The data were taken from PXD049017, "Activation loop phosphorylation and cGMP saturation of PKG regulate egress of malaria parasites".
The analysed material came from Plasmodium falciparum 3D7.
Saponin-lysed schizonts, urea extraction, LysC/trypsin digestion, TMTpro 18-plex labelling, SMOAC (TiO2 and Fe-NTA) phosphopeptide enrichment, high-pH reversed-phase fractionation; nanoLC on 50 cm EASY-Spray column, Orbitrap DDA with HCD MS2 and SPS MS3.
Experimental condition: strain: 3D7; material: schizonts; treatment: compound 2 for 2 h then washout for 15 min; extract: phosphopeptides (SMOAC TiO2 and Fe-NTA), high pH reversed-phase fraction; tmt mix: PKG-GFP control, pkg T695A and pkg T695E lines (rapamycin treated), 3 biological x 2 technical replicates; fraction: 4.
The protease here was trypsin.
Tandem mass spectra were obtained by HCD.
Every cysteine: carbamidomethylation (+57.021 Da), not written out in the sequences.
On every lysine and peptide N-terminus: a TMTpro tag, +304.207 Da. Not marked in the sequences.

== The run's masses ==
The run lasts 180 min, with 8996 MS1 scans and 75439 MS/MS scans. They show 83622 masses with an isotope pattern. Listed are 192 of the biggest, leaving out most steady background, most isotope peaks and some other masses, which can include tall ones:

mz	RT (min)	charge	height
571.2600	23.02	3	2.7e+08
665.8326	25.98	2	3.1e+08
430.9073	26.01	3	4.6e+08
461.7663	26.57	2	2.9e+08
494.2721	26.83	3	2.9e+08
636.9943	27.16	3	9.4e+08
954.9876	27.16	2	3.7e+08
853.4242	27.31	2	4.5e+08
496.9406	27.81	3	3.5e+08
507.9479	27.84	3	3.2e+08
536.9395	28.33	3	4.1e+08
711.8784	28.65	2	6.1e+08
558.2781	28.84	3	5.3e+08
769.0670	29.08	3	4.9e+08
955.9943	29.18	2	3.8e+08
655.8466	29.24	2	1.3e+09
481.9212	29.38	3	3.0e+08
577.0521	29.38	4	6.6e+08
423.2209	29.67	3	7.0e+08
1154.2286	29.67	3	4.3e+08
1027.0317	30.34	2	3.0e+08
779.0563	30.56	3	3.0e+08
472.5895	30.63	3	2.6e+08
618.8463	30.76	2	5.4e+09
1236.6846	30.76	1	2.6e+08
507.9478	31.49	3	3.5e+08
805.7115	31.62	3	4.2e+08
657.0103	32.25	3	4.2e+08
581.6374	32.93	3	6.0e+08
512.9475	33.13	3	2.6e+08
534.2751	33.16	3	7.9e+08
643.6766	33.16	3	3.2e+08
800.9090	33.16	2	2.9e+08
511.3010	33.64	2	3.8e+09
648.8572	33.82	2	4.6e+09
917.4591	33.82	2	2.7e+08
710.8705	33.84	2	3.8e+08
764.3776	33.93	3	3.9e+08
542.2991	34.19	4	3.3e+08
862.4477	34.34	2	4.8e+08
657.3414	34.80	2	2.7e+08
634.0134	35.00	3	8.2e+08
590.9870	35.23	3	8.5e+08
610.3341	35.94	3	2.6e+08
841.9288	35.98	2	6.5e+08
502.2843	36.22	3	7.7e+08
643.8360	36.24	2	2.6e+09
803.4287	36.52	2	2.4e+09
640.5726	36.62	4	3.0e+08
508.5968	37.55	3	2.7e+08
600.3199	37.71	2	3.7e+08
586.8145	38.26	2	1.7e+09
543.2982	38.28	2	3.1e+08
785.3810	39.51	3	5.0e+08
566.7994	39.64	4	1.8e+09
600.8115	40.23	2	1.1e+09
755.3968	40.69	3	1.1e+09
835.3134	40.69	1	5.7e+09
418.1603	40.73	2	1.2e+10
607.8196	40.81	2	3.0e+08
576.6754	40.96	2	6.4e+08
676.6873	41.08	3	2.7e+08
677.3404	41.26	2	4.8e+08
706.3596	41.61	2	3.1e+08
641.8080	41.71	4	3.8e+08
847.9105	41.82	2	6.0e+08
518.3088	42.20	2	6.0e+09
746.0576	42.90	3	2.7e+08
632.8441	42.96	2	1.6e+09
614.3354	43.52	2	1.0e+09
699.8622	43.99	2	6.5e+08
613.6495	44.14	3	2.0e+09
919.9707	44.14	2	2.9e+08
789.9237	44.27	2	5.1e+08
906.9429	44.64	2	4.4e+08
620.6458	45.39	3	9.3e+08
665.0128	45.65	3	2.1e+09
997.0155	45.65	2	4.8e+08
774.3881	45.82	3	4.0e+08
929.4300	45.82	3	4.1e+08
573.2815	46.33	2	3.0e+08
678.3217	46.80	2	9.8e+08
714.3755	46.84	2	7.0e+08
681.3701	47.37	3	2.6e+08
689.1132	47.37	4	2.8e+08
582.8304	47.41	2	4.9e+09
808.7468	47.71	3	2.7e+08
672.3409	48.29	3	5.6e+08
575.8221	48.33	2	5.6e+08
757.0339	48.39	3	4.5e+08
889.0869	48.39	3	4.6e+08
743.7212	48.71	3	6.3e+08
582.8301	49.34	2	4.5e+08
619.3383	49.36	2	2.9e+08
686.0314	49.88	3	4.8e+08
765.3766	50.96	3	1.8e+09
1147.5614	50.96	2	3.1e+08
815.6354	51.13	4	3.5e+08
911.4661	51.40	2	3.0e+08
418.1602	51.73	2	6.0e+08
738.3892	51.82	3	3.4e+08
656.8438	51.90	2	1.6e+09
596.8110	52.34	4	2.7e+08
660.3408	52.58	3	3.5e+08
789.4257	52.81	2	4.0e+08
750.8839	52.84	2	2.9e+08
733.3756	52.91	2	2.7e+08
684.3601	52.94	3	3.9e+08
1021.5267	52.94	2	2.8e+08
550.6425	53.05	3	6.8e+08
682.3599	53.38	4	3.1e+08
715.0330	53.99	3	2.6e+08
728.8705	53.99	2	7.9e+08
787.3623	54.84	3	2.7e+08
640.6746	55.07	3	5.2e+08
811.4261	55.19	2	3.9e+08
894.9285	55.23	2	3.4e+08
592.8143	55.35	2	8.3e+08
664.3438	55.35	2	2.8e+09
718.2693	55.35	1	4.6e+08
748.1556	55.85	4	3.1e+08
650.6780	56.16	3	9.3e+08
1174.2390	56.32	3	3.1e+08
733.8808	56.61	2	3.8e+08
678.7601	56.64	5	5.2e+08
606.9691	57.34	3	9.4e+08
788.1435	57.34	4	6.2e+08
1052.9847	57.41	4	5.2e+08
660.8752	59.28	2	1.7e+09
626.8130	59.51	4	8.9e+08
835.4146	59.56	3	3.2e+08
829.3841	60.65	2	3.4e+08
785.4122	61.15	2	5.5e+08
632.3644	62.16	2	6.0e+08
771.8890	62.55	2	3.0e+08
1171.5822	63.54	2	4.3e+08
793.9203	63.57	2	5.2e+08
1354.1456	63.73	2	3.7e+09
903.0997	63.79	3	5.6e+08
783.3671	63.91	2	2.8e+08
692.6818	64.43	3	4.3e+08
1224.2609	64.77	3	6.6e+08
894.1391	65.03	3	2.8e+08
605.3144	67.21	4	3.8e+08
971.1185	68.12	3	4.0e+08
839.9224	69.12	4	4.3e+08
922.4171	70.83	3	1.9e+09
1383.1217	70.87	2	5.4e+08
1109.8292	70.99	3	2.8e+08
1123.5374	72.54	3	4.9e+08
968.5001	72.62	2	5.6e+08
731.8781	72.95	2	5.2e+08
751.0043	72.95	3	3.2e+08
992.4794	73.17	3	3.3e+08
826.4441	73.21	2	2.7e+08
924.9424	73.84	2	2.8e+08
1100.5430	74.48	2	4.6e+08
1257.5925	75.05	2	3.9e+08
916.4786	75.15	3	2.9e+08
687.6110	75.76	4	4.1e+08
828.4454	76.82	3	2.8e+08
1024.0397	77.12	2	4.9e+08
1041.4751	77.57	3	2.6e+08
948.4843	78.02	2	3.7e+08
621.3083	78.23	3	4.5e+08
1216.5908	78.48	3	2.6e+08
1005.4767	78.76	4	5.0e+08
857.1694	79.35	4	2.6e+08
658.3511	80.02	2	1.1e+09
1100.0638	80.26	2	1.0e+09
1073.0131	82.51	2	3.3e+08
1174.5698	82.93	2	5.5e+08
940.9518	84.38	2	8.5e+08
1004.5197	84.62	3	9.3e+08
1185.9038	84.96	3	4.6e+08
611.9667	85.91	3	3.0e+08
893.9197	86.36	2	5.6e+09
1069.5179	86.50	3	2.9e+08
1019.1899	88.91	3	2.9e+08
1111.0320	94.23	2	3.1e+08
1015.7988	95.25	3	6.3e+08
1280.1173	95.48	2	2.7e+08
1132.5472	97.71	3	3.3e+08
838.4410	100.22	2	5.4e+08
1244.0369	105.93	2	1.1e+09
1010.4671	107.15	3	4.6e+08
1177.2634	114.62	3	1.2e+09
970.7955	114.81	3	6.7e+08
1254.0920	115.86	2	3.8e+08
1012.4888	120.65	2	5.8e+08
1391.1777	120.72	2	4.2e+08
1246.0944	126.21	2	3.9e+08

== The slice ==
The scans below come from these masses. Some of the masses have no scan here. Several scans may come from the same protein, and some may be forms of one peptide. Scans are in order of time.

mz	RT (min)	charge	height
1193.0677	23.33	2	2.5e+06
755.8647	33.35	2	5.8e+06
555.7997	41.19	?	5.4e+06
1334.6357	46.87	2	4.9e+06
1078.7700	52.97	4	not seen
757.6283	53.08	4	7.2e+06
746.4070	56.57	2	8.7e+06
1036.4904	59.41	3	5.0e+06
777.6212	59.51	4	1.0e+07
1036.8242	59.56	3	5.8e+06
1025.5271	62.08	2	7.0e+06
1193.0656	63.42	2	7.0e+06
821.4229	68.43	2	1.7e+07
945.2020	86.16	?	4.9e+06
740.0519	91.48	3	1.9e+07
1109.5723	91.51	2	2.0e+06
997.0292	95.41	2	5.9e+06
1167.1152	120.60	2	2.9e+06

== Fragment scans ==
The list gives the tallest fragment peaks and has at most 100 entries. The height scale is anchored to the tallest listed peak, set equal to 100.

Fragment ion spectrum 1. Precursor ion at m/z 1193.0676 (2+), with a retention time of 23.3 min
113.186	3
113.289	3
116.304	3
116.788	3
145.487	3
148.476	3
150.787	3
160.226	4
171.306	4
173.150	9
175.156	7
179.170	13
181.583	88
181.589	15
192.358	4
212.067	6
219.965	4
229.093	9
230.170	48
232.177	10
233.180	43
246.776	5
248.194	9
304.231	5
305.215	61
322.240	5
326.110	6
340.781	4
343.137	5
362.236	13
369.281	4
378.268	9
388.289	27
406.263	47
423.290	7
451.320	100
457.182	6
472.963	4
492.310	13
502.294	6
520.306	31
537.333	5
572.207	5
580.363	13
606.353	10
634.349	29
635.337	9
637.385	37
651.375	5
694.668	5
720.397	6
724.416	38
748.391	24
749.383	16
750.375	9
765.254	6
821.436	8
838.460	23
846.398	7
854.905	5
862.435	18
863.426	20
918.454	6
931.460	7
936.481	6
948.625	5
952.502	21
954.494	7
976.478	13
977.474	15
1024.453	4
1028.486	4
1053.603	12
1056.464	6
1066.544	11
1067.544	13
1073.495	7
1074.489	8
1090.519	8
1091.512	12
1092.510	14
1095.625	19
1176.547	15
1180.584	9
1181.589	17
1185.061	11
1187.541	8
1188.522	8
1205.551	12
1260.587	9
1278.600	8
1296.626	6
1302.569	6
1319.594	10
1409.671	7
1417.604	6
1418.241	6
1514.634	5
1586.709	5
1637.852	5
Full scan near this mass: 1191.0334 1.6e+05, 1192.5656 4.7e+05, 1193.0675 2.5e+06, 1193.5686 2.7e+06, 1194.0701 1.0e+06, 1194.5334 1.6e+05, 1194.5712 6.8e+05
Explained peaks: 451.320 (y1), 520.306 (b2), 634.349 (b3), 748.391 (b4), 862.435 (b5), 502.294 (b2-H2O), 492.310 (a2), 606.353 (a3), 720.397 (a4), 305.215 (whole tag)
Ranked matches:
  NTNNNETSNDTT(ph)PFK, 40%
  NTNNNETS(ph)NDTTPFK, 20%
  NTNNNETSNDT(ph)TPFK, 20%
  NTNNNET(ph)SNDTTPFK, 5%

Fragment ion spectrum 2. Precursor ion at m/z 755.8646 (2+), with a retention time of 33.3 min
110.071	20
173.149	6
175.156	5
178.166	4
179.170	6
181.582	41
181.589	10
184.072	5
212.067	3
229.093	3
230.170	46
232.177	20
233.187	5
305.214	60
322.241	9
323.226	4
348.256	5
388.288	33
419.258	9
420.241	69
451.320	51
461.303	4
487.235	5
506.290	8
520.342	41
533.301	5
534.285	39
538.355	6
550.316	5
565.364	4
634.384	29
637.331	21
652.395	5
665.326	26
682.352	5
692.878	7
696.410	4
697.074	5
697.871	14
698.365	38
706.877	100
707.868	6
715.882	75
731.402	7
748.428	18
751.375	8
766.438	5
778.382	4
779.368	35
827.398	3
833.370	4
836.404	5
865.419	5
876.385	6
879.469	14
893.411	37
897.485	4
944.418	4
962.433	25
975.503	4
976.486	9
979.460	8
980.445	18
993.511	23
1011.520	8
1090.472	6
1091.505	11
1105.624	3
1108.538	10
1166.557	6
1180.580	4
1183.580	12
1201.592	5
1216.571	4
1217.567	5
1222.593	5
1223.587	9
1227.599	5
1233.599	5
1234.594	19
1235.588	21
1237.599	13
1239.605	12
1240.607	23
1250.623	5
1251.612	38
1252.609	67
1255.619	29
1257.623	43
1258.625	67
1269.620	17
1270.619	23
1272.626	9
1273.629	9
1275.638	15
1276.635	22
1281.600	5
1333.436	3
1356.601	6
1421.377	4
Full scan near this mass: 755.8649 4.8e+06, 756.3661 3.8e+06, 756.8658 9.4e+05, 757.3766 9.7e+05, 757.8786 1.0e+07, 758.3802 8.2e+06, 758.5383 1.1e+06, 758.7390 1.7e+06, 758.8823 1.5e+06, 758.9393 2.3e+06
Explained peaks: 451.320 (y1), 420.241 (b1), 534.285 (b2), 665.326 (b3), 779.368 (b4), 893.411 (b5), 520.342 (y2-H3PO4), 634.384 (y3-H3PO4), 748.428 (y4-H3PO4), 879.469 (y5-H3PO4), 993.511 (y6-H3PO4), 876.385 (b5-NH3), 962.433 (b6-H3PO4), 506.290 (a2), 637.331 (a3), 751.375 (a4), 865.419 (a5), 706.877 (p-H3PO4++), 305.214 (whole tag)
Ranked matches:
  DNMNNS(ph)K, 99%

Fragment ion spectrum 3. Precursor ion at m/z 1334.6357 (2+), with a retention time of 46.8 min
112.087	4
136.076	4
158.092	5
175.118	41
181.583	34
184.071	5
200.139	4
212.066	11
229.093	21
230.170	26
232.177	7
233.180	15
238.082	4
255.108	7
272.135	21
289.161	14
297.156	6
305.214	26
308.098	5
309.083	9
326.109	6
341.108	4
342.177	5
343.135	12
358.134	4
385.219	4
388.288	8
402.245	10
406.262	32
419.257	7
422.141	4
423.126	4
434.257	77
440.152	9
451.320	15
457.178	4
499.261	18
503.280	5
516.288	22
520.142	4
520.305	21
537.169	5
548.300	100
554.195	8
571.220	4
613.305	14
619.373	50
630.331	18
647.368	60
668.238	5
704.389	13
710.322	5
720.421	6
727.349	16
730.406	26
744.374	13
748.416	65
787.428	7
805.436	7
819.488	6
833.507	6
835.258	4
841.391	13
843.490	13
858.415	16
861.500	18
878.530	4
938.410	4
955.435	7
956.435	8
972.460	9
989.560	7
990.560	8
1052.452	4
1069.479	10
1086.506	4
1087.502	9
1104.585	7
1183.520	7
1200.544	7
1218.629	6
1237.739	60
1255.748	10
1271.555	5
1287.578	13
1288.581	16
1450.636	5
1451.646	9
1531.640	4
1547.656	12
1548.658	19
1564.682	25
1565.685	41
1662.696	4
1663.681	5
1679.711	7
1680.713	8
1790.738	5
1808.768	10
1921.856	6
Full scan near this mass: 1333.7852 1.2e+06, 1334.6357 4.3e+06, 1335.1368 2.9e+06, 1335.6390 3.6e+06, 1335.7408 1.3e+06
Explained peaks: 175.118 (y1), 289.161 (y2), 402.245 (y3), 516.288 (y4), 630.331 (y5), 744.374 (y6), 858.415 (y7), 972.460 (y8), 1086.506 (y9), 1200.544 (y10), 1287.578 (y11), 1450.636 (y12), 1564.682 (y13), 1679.711 (y14), 434.257 (b1), 548.300 (b2), 647.368 (b3), 748.416 (b4), 861.500 (b5), 989.560 (b6), 1104.585 (b7), 1218.629 (b8), 158.092 (y1-NH3), 272.135 (y2-NH3), 385.219 (y3-NH3), 499.261 (y4-NH3), 613.305 (y5-NH3), 727.349 (y6-NH3), 841.391 (y7-NH3), 955.435 (y8-NH3), 1069.479 (y9-NH3), 1183.520 (y10-NH3), 1547.656 (y13-NH3), 1662.696 (y14-NH3), 1790.738 (y15-NH3), 730.406 (b4-H2O), 843.490 (b5-H2O), 406.262 (a1), 520.305 (a2), 619.373 (a3), 720.421 (a4), 833.507 (a5), 229.093 (internal NN), 342.177 (internal NNI), 343.135 (internal NNN), 358.134 (internal QDN), 457.178 (internal NNNN), 112.087 (immonium R-NH3), 136.076 (immonium Y), 305.214 (whole tag), 990.560 (b6 isotope), 1288.581 (y11 isotope), 1451.646 (y12 isotope), 1548.658 (y13-NH3 isotope), 1565.685 (y13 isotope), 1680.713 (y14 isotope)
Ranked matches:
  ENVTIQDNYSNNNNNNNINR, 99%

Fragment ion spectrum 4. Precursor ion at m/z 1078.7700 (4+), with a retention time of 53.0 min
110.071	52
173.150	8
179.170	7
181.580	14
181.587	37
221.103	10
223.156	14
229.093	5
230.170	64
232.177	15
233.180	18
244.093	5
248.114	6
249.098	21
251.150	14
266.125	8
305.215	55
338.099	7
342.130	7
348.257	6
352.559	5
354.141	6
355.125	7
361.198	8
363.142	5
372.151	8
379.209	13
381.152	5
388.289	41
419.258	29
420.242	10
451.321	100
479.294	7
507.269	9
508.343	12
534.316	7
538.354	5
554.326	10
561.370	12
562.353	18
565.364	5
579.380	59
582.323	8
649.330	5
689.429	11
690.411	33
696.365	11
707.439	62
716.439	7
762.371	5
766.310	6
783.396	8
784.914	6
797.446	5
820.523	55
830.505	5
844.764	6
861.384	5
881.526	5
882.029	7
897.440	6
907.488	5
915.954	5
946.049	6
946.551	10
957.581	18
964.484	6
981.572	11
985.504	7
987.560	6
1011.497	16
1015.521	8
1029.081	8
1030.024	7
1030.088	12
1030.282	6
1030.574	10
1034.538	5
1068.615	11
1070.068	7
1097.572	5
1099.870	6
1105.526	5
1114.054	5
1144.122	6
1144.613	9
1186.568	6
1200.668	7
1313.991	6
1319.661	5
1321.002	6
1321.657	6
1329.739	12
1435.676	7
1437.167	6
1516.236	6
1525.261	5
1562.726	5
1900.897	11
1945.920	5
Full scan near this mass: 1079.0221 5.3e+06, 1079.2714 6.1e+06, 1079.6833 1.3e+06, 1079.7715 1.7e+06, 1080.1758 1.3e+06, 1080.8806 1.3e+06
Explained peaks: 451.321 (y1), 579.380 (y2), 707.439 (y3), 820.523 (y4), 957.581 (y5), 479.294 (y5++), 1200.668 (y7), 419.258 (b1), 582.323 (b2), 696.365 (b3), 783.396 (b4), 897.440 (b5), 1329.739 (b6), 881.526 (b7++), 946.049 (b8++), 561.370 (y2-H2O), 562.353 (y2-NH3), 689.429 (y3-H2O), 690.411 (y3-NH3), 1068.615 (y6-NH3), 987.560 (b9-H3PO4++), 554.326 (a2), 223.156 (internal HL-CO), 244.093 (internal QD), 251.150 (internal HL), 266.125 (internal QH), 372.151 (internal QQD), 379.209 (internal QHL), 381.152 (internal DQH), 507.269 (internal QHLQ), 110.071 (immonium H), 305.215 (whole tag), 882.029 (b7++ isotope), 946.551 (b8++ isotope)
Ranked matches:
  NYNSNKKET(ph)T(ph)DDEDEQQDQHLQQK, 99%

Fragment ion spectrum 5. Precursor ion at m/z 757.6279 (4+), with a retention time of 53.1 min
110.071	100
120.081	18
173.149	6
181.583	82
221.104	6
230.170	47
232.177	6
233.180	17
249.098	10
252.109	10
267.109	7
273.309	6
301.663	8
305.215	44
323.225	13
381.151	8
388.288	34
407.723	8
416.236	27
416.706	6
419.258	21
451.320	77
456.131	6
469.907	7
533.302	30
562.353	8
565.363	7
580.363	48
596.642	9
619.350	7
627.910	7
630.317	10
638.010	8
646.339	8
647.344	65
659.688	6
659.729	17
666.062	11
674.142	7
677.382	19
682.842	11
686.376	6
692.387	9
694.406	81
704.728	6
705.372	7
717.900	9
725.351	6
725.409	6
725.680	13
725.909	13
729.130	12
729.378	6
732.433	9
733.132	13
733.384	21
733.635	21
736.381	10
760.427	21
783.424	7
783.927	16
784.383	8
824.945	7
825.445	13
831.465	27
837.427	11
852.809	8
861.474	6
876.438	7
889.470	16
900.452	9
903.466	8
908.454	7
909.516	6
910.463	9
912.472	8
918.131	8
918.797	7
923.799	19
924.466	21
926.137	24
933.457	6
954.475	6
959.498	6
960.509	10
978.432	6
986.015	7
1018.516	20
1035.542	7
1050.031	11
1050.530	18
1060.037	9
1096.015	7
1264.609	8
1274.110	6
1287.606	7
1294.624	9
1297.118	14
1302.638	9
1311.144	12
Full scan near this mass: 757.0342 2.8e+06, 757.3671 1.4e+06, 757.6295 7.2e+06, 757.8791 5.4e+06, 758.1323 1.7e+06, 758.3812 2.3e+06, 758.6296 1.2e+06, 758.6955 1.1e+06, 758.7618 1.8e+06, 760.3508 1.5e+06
Explained peaks: 451.320 (y1), 580.363 (y2), 694.406 (y3), 831.465 (y4), 416.236 (y4++), 960.509 (y5), 419.258 (b1), 533.302 (b2), 647.344 (b3), 760.427 (b4), 889.470 (b5), 1018.516 (b6), 725.909 (b7++), 783.424 (b8++), 562.353 (y2-H2O), 677.382 (y3-NH3), 407.723 (y4-NH3++), 1264.609 (y8-NH3), 682.842 (y9-H3PO4++), 630.317 (b3-NH3), 824.945 (b9-H3PO4++), 1050.031 (b13-H3PO4++), 619.350 (a3), 732.433 (a4), 861.474 (a5), 733.132 (p-H3PO4++++), 249.098 (internal EH-H2O), 252.109 (internal HN), 267.109 (internal EH), 381.151 (internal EHN), 110.071 (immonium H), 120.081 (immonium F), 305.215 (whole tag), 733.384 (p-H3PO4++++ isotope), 733.635 (p-H3PO4++++ 2nd isotope), 825.445 (b9-H3PO4++ isotope), 1050.530 (b13-H3PO4++ isotope)
Ranked matches:
  NNNIEEKDT(ph)SSFEHNEK, 50%
  NNNIEEKDTS(ph)SFEHNEK, 25%
  NNNIEEKDTSS(ph)FEHNEK, 20%

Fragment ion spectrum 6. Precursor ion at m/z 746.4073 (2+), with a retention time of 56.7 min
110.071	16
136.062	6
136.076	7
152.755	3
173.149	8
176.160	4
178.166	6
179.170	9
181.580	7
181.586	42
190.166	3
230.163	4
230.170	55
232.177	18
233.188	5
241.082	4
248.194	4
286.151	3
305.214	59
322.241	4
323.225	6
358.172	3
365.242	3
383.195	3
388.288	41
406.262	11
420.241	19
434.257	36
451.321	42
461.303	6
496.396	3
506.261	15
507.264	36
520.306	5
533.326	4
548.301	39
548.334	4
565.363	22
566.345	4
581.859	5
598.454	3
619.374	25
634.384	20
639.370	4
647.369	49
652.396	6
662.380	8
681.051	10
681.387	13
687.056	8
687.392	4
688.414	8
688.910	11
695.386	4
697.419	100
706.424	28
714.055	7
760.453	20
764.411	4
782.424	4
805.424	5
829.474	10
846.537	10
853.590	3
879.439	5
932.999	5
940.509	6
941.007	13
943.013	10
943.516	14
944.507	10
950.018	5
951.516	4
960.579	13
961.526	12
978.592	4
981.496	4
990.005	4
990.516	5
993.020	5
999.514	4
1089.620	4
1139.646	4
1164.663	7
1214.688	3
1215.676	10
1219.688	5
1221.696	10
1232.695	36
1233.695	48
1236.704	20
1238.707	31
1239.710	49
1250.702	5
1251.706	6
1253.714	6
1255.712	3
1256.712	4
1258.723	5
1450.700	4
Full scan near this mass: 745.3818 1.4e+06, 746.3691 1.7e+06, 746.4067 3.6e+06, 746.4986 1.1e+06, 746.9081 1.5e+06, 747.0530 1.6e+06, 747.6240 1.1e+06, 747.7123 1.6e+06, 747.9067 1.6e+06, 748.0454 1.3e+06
Explained peaks: 451.321 (y1), 565.363 (y2), 944.507 (y5), 434.257 (b1), 548.301 (b2), 647.369 (b3), 760.453 (b4), 548.334 (y2-NH3), 634.384 (y3-H3PO4), 846.537 (y5-H3PO4), 960.579 (y6-H3PO4), 829.474 (b5-H3PO4), 943.516 (b6-H3PO4), 406.262 (a1), 520.306 (a2), 619.374 (a3), 697.419 (p-H3PO4++), 305.214 (whole tag)
Ranked matches:
  ENVIS(ph)NK, 99%

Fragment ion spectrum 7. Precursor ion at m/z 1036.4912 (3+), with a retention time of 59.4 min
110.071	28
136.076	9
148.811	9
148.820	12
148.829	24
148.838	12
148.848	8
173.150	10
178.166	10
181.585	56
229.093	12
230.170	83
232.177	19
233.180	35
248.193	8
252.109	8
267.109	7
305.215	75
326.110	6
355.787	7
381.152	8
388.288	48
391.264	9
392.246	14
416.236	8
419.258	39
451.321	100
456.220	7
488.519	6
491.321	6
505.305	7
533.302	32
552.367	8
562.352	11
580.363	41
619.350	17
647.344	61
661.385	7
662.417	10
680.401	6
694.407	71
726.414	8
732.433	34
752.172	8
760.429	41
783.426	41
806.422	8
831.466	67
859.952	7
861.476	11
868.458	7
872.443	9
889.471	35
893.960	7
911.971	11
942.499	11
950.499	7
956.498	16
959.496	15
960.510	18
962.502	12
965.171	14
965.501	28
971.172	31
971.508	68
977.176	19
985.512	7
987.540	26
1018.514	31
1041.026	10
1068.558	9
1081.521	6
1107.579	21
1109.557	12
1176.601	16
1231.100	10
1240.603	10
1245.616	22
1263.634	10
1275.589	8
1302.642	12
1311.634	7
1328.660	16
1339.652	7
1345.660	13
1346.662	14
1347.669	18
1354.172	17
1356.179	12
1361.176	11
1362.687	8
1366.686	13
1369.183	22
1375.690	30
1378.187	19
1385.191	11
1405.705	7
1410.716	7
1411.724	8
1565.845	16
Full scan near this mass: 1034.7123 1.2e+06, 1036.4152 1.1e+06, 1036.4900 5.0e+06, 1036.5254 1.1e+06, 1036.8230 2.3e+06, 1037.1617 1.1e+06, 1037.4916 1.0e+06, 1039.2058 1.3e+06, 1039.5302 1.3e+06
Explained peaks: 451.321 (y1), 580.363 (y2), 694.407 (y3), 831.466 (y4), 416.236 (y4++), 960.510 (y5), 1107.579 (y6), 419.258 (b1), 533.302 (b2), 647.344 (b3), 760.429 (b4), 889.471 (b5), 1018.514 (b6), 1565.845 (b8), 783.426 (b8++), 562.352 (y2-H2O), 942.499 (y5-H2O), 1176.601 (y7-H3PO4), 1263.634 (y8-H3PO4), 872.443 (b5-NH3), 868.458 (b10-H3PO4++), 391.264 (a1), 505.305 (a2), 619.350 (a3), 732.433 (a4), 861.476 (a5), 381.152 (internal EHN), 806.422 (internal EEKD), 110.071 (immonium H), 305.215 (whole tag)
Ranked matches:
  NNNIEEKDT(ph)SS(ph)FEHNEK, 75%
  NNNIEEKDTS(ph)S(ph)FEHNEK, 20%

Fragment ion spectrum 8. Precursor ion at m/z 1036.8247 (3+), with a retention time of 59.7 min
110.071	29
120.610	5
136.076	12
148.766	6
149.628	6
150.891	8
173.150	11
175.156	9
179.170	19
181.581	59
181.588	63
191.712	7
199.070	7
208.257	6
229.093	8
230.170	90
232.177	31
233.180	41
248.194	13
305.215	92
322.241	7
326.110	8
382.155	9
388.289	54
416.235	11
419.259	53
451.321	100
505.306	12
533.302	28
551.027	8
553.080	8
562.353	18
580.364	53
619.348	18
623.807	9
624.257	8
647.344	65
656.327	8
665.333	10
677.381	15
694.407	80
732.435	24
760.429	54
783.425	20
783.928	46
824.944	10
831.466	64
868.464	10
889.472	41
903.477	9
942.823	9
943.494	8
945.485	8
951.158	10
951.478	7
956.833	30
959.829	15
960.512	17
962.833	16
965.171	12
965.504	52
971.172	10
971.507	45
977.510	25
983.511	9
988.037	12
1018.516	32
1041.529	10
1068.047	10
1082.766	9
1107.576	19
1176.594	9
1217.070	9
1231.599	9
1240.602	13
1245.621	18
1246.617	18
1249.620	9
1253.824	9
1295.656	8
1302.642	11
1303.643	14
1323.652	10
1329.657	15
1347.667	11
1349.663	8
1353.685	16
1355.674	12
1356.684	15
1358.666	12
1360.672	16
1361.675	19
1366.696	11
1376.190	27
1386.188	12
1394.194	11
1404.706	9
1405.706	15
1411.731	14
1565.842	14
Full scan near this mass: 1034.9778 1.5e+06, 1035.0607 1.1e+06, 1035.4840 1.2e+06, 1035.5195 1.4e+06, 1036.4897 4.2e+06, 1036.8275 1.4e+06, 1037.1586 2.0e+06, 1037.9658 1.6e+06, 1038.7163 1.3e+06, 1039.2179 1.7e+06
Explained peaks: 451.321 (y1), 580.364 (y2), 694.407 (y3), 831.466 (y4), 416.235 (y4++), 960.512 (y5), 1107.576 (y6), 419.259 (b1), 533.302 (b2), 647.344 (b3), 760.429 (b4), 889.472 (b5), 1018.516 (b6), 1565.842 (b8), 783.425 (b8++), 562.353 (y2-H2O), 677.381 (y3-NH3), 1176.594 (y7-H3PO4), 824.944 (b9-H3PO4++), 868.464 (b10-H3PO4++), 505.306 (a2), 619.348 (a3), 732.435 (a4), 110.071 (immonium H), 305.215 (whole tag), 783.928 (b8++ isotope)
Ranked matches:
  NNNIEEKDT(ph)SS(ph)FEHNEK picked at isotope +1, 65%
  NNNIEEKDTS(ph)S(ph)FEHNEK picked at isotope +1, 30%

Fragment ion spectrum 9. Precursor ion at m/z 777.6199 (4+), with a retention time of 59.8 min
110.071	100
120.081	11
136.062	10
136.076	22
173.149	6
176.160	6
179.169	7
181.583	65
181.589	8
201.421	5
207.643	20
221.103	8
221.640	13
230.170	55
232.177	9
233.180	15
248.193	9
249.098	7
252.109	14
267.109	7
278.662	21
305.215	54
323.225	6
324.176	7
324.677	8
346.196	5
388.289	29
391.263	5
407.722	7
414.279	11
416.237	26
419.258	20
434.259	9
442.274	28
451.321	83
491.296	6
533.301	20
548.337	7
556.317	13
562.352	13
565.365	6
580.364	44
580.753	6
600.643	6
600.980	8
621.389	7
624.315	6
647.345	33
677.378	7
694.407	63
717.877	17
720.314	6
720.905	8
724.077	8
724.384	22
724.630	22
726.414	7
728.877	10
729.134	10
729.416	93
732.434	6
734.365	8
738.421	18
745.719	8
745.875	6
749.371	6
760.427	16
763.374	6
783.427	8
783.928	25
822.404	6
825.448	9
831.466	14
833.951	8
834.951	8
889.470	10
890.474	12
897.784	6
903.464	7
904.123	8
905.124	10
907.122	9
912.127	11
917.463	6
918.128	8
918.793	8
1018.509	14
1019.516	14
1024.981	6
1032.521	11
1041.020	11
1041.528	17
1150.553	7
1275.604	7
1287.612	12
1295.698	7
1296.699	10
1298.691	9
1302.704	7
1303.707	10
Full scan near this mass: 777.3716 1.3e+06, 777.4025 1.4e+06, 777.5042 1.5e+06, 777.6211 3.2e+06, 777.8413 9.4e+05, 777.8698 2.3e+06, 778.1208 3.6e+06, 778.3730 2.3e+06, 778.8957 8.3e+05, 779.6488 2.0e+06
Explained peaks: 451.321 (y1), 580.364 (y2), 694.407 (y3), 831.466 (y4), 416.237 (y4++), 419.258 (b1), 533.301 (b2), 647.345 (b3), 760.427 (b4), 889.470 (b5), 1018.509 (b6), 783.427 (b8++), 833.951 (b9++), 562.352 (y2-H2O), 677.378 (y3-NH3), 407.722 (y4-NH3++), 391.263 (a1), 732.434 (a4), 110.071 (immonium H), 120.081 (immonium F), 305.215 (whole tag), 1019.516 (b6 isotope)
Ranked matches:
  NNNIEEKDTS(ph)S(ph)FEHNEK, 70%
  NNNIEEKDT(ph)SS(ph)FEHNEK, 15%
  NNNIEEKDT(ph)S(ph)SFEHNEK, 15%

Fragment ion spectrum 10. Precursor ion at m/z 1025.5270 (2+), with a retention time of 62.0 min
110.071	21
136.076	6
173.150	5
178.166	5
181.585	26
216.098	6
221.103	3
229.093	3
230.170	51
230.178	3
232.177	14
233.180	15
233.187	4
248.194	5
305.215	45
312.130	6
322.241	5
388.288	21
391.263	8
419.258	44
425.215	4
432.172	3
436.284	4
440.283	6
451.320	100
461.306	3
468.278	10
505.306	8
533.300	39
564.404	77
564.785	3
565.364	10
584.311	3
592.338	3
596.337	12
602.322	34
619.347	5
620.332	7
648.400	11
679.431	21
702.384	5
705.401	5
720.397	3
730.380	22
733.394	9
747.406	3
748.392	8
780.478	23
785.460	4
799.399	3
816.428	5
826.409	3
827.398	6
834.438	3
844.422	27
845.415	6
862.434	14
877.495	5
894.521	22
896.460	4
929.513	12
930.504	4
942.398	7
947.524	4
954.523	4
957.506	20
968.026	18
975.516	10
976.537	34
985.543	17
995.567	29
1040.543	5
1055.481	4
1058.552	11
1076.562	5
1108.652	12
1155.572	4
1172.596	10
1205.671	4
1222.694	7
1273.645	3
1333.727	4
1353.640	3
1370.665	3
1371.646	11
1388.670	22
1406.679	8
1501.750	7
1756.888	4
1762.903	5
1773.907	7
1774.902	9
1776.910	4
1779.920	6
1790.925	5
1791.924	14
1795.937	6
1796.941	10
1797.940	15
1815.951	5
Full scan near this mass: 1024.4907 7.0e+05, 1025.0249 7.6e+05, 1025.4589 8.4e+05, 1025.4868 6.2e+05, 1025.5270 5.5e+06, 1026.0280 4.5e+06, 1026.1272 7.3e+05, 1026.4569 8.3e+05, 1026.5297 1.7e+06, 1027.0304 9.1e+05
Explained peaks: 451.320 (y1), 564.404 (y2), 679.431 (y3), 780.478 (y4), 894.521 (y5), 995.567 (y6), 1108.652 (y7), 1222.694 (y8), 419.258 (b1), 533.300 (b2), 942.398 (b5), 1055.481 (b6), 877.495 (y5-NH3), 1205.671 (y8-NH3), 1333.727 (y9-NH3), 602.322 (b3-H3PO4), 730.380 (b4-H3PO4), 844.422 (b5-H3PO4), 957.506 (b6-H3PO4), 1058.552 (b7-H3PO4), 1172.596 (b8-H3PO4), 1273.645 (b9-H3PO4), 1388.670 (b10-H3PO4), 1501.750 (b11-H3PO4), 391.263 (a1), 505.306 (a2), 976.537 (p-H3PO4++), 216.098 (internal TN), 432.172 (internal TNTD), 305.215 (whole tag)
Ranked matches:
  NNS(ph)QNLTNTDIK, 99%

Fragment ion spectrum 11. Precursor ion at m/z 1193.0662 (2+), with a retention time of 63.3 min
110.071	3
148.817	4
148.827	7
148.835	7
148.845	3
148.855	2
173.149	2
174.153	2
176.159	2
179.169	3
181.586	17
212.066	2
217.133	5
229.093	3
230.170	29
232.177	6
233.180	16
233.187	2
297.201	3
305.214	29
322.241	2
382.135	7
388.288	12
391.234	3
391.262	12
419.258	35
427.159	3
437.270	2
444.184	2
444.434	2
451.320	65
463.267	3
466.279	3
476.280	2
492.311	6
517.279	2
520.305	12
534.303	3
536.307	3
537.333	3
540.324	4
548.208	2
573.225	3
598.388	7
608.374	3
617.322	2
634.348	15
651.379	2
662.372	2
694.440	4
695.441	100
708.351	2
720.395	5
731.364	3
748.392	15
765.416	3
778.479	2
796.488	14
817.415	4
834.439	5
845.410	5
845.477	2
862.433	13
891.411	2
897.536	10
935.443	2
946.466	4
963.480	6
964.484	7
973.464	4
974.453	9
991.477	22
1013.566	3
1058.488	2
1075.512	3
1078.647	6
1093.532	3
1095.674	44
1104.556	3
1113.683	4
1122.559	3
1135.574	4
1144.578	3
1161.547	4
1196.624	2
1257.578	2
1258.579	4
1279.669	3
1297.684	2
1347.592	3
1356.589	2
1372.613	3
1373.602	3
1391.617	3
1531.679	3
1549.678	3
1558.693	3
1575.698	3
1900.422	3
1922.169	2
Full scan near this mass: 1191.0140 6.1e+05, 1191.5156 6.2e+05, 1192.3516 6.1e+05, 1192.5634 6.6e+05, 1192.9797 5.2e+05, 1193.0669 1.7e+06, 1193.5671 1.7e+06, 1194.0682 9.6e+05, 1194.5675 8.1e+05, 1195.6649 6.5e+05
Explained peaks: 451.320 (y1), 598.388 (y2), 695.441 (y3), 796.488 (y4), 897.536 (y5), 419.258 (b1), 520.305 (b2), 634.348 (b3), 748.392 (b4), 862.433 (b5), 991.477 (b6), 778.479 (y4-H2O), 617.322 (b3-NH3), 731.364 (b4-NH3), 845.410 (b5-NH3), 973.464 (b6-H2O), 974.453 (b6-NH3), 1161.547 (b8-H3PO4), 391.262 (a1), 492.311 (a2), 720.395 (a4), 834.439 (a5), 963.480 (a6), 229.093 (internal NN), 444.184 (internal TNNN), 305.214 (whole tag), 964.484 (a6 isotope)
Ranked matches:
  NTNNNETS(ph)NDTTPFK, 55%
  NTNNNET(ph)SNDTTPFK, 45%

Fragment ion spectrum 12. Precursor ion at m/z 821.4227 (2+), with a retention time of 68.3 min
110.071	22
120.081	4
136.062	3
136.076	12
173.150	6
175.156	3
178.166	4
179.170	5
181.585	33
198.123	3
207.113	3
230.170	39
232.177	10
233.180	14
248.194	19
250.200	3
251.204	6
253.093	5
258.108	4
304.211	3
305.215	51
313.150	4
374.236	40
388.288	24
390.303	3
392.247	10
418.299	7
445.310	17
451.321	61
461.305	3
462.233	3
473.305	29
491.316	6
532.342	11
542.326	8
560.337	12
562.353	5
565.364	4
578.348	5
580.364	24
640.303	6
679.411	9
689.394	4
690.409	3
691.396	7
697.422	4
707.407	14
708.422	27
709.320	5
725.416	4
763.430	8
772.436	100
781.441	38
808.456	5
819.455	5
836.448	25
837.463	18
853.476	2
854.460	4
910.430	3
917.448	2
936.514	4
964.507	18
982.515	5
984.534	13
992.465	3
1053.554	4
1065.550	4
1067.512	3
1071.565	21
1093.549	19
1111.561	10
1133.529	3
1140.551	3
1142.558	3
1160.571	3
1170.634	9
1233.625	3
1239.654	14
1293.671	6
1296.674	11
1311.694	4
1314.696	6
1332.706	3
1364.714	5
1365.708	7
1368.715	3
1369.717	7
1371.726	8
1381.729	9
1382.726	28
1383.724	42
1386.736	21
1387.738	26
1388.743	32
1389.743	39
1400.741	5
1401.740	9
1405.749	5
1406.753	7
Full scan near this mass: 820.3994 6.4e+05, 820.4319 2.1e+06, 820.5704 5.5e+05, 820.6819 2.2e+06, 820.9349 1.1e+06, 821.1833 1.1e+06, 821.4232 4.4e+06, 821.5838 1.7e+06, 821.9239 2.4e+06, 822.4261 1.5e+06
Explained peaks: 451.321 (y1), 580.364 (y2), 708.422 (y3), 837.463 (y4), 984.534 (y5), 1071.565 (y6), 1170.634 (y7), 562.353 (y2-H2O), 690.409 (y3-H2O), 691.396 (y3-NH3), 819.455 (y4-H2O), 1053.554 (y6-H2O), 473.305 (b2-H3PO4), 560.337 (b3-H3PO4), 640.303 (b3-H2O), 707.407 (b4-H3PO4), 836.448 (b5-H3PO4), 964.507 (b6-H3PO4), 1093.549 (b7-H3PO4), 772.436 (p-H3PO4++), 120.081 (immonium F), 305.215 (whole tag)
Ranked matches:
  S(ph)VSFEQEK, 95%

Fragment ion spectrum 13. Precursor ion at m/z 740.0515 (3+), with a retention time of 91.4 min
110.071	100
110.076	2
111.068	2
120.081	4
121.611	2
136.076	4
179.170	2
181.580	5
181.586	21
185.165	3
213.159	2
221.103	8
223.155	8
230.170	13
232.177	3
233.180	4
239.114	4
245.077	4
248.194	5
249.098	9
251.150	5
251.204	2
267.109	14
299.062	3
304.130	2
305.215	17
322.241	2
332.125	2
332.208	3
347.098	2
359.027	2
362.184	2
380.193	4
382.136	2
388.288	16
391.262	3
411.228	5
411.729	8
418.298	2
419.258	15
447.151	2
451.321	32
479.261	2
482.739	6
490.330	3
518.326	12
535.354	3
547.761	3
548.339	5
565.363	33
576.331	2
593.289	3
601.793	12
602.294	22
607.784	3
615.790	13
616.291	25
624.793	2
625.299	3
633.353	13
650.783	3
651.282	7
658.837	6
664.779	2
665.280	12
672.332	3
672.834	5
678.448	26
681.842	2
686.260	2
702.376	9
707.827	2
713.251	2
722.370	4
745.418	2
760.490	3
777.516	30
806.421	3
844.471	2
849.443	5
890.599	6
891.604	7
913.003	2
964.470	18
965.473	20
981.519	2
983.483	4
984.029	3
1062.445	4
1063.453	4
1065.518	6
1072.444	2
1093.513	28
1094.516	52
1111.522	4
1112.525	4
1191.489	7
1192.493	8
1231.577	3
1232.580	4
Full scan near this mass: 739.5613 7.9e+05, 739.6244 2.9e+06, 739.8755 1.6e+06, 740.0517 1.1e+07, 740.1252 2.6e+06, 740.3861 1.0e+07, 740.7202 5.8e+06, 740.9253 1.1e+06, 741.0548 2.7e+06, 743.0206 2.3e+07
Explained peaks: 451.321 (y1), 565.363 (y2), 678.448 (y3), 777.516 (y4), 890.599 (y5), 419.258 (b1), 518.326 (b2), 633.353 (b3), 1062.445 (b6), 1191.489 (b7), 664.779 (b8++), 548.339 (y2-NH3), 760.490 (y4-NH3), 702.376 (b4-H3PO4), 849.443 (b5-H3PO4), 964.470 (b6-H3PO4), 1093.513 (b7-H3PO4), 615.790 (b8-H3PO4++), 672.332 (b9-H3PO4++), 391.262 (a1), 490.330 (a2), 185.165 (internal IV-CO), 213.159 (internal IV), 223.155 (internal HI-CO), 239.114 (internal EH-CO), 245.077 (internal DE), 249.098 (internal EH-H2O), 251.150 (internal HI), 267.109 (internal EH), 362.184 (internal EHI-H2O), 380.193 (internal EHI), 382.136 (internal DEH), 479.261 (internal EHIV), 110.071 (immonium H), 120.081 (immonium F), 305.215 (whole tag), 672.834 (b9-H3PO4++ isotope), 891.604 (y5 isotope), 965.473 (b6-H3PO4 isotope), 1063.453 (b6 isotope), 1192.493 (b7 isotope)
Ranked matches:
  NVDS(ph)FDEHIVINK, 99%

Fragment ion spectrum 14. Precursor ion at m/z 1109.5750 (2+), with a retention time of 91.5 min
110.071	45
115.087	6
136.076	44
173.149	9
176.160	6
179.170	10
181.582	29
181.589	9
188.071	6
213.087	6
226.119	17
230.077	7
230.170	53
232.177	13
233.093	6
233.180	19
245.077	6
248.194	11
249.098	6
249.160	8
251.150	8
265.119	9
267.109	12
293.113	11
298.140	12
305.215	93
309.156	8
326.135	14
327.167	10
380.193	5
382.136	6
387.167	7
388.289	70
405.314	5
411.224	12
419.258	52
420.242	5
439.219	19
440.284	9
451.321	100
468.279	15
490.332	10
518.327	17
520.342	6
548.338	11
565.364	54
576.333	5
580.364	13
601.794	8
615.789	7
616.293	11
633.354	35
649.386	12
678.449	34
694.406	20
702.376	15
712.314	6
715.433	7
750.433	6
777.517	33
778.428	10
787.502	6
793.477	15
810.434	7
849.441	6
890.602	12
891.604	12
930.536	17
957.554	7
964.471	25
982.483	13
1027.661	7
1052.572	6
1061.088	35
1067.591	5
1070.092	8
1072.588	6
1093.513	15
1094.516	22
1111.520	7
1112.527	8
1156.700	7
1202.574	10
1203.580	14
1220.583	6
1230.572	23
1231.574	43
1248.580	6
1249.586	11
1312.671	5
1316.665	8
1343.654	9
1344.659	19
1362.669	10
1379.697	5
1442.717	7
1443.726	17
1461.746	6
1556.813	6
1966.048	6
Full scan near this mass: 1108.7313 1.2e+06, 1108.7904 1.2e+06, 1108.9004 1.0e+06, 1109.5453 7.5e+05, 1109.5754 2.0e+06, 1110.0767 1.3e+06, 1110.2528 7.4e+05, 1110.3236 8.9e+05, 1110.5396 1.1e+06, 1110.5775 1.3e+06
The same neutral mass as scan 13, in a different charge state and at about the same time. The peaks in common include scan 13's b1, b2, b3, y1, y2, y3, y4 and y5.
Explained peaks: 451.321 (y1), 565.364 (y2), 678.449 (y3), 777.517 (y4), 890.602 (y5), 1027.661 (y6), 1156.700 (y7), 419.258 (b1), 518.327 (b2), 633.354 (b3), 548.338 (y2-NH3), 702.376 (b4-H3PO4), 849.441 (b5-H3PO4), 964.471 (b6-H3PO4), 1093.513 (b7-H3PO4), 1230.572 (b8-H3PO4), 615.789 (b8-H3PO4++), 1343.654 (b9-H3PO4), 712.314 (b9-H2O++), 1442.717 (b10-H3PO4), 490.332 (a2), 380.193 (internal EHI), 382.136 (internal DEH), 110.071 (immonium H), 305.215 (whole tag), 891.604 (y5 isotope)
Ranked matches:
  NVDS(ph)FDEHIVINK, 99%

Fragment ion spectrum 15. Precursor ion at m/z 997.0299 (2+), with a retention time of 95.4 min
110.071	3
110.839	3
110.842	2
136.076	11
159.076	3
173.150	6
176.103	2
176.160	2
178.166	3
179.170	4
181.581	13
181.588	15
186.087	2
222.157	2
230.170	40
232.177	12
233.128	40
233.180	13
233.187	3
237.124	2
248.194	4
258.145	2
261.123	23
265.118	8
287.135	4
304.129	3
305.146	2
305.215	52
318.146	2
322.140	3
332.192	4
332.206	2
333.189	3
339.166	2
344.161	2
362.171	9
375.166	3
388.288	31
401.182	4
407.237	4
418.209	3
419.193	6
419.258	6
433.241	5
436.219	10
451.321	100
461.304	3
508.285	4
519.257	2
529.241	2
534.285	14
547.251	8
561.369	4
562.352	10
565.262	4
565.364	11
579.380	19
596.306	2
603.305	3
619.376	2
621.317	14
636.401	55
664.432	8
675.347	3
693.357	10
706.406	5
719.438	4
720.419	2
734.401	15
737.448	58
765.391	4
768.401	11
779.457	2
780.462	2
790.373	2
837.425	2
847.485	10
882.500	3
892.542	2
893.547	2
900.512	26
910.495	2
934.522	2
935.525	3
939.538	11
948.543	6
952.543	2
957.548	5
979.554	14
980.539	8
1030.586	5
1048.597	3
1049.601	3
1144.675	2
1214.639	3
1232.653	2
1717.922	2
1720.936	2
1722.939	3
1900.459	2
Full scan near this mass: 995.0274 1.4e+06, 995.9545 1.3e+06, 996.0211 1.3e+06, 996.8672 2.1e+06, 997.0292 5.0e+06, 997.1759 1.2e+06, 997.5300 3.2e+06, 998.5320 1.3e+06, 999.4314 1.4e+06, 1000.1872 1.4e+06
Explained peaks: 451.321 (y1), 565.364 (y2), 664.432 (y3), 779.457 (y4), 892.542 (y5), 419.258 (b1), 534.285 (b2), 621.317 (b3), 734.401 (b4), 847.485 (b5), 934.522 (b6), 1048.597 (y7-H3PO4), 603.305 (b3-H2O), 706.406 (a4), 305.215 (whole tag), 893.547 (y5 isotope), 1049.601 (y7-H3PO4 isotope)
Ranked matches:
  NDSIISS(ph)LDVNK, 80%
  NDSIIS(ph)SLDVNK, 15%

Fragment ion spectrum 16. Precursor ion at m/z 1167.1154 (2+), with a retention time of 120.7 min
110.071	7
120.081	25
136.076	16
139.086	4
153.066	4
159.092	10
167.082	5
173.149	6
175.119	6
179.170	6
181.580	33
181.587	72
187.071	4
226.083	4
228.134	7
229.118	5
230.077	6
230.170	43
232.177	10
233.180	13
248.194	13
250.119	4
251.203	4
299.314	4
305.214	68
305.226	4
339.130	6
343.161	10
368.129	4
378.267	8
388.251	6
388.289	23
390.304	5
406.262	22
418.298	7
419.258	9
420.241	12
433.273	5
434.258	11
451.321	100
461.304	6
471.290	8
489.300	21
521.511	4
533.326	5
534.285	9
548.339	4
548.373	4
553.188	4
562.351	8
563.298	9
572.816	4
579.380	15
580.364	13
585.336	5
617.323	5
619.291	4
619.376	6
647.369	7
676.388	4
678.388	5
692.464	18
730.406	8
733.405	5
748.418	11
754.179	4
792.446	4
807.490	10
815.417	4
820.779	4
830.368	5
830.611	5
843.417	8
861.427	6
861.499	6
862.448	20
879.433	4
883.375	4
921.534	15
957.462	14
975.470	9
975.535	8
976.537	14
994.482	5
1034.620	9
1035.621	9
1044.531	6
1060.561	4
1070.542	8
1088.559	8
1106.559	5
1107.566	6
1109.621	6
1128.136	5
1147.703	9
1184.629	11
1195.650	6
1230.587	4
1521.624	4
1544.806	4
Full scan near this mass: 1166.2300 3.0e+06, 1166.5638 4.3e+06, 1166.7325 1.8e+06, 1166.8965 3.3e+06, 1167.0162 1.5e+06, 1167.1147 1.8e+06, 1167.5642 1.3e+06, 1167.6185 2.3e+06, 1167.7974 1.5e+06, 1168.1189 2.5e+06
Explained peaks: 451.321 (y1), 579.380 (y2), 692.464 (y3), 807.490 (y4), 921.534 (y5), 1034.620 (y6), 1147.703 (y7), 406.262 (b1), 830.368 (b4), 562.351 (y2-NH3), 489.300 (b2-H3PO4), 861.427 (b5-H3PO4), 975.470 (b6-H3PO4), 1088.559 (b7-H3PO4), 378.267 (a1), 343.161 (internal LND), 305.214 (whole tag), 1035.621 (y6 isotope)
Ranked matches:
  TT(ph)NEENILLNDLQK, 95%

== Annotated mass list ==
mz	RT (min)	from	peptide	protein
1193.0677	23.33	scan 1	NTNNNETSNDTT(ph)PFK (site uncertain)	Zinc finger protein, putative (Q8IJW2)
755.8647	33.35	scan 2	DNMNNS(ph)K	Zinc finger protein, putative (Q8IJW2)
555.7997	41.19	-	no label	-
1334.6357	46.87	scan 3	ENVTIQDNYSNNNNNNNINR	Zinc finger protein, putative (Q8IJW2)
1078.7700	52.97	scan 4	NYNSNKKET(ph)T(ph)DDEDEQQDQHLQQK	Zinc finger protein, putative (Q8IJW2)
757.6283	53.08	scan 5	NNNIEEKDT(ph)SSFEHNEK (site uncertain)	Zinc finger protein, putative (Q8IJW2)
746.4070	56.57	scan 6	ENVIS(ph)NK	Zinc finger protein, putative (Q8IJW2)
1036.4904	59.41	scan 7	NNNIEEKDT(ph)SS(ph)FEHNEK (site uncertain)	Zinc finger protein, putative (Q8IJW2)
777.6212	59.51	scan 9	NNNIEEKDTS(ph)S(ph)FEHNEK (site uncertain)	Zinc finger protein, putative (Q8IJW2)
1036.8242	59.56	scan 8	NNNIEEKDT(ph)SS(ph)FEHNEK picked at isotope +1 (site uncertain)	Zinc finger protein, putative (Q8IJW2)
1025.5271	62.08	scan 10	NNS(ph)QNLTNTDIK	Zinc finger protein, putative (Q8IJW2)
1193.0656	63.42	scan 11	NTNNNETS(ph)NDTTPFK (site uncertain)	Zinc finger protein, putative (Q8IJW2)
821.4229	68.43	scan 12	S(ph)VSFEQEK	Zinc finger protein, putative (Q8IJW2)
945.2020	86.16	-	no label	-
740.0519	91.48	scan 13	NVDS(ph)FDEHIVINK	Zinc finger protein, putative (Q8IJW2)
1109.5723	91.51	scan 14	NVDS(ph)FDEHIVINK	Zinc finger protein, putative (Q8IJW2)
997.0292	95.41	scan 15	NDSIISS(ph)LDVNK (site uncertain)	Zinc finger protein, putative (Q8IJW2)
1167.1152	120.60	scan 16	TT(ph)NEENILLNDLQK	Zinc finger protein, putative (Q8IJW2)

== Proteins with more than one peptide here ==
- Scans 1, 2, 3, 4, 5, 6, 7, 8, 9, 10, 11, 12, 13, 14, 15 and 16: 11 peptides of Zinc finger protein, putative (PF3D7_1008100, Q8IJW2). These scans cover residues 439-467, 483-489, 516-535, 838-845, 1026-1044, 1120-1149, 1374-1385 and 1577-1600 of its 3853 residues.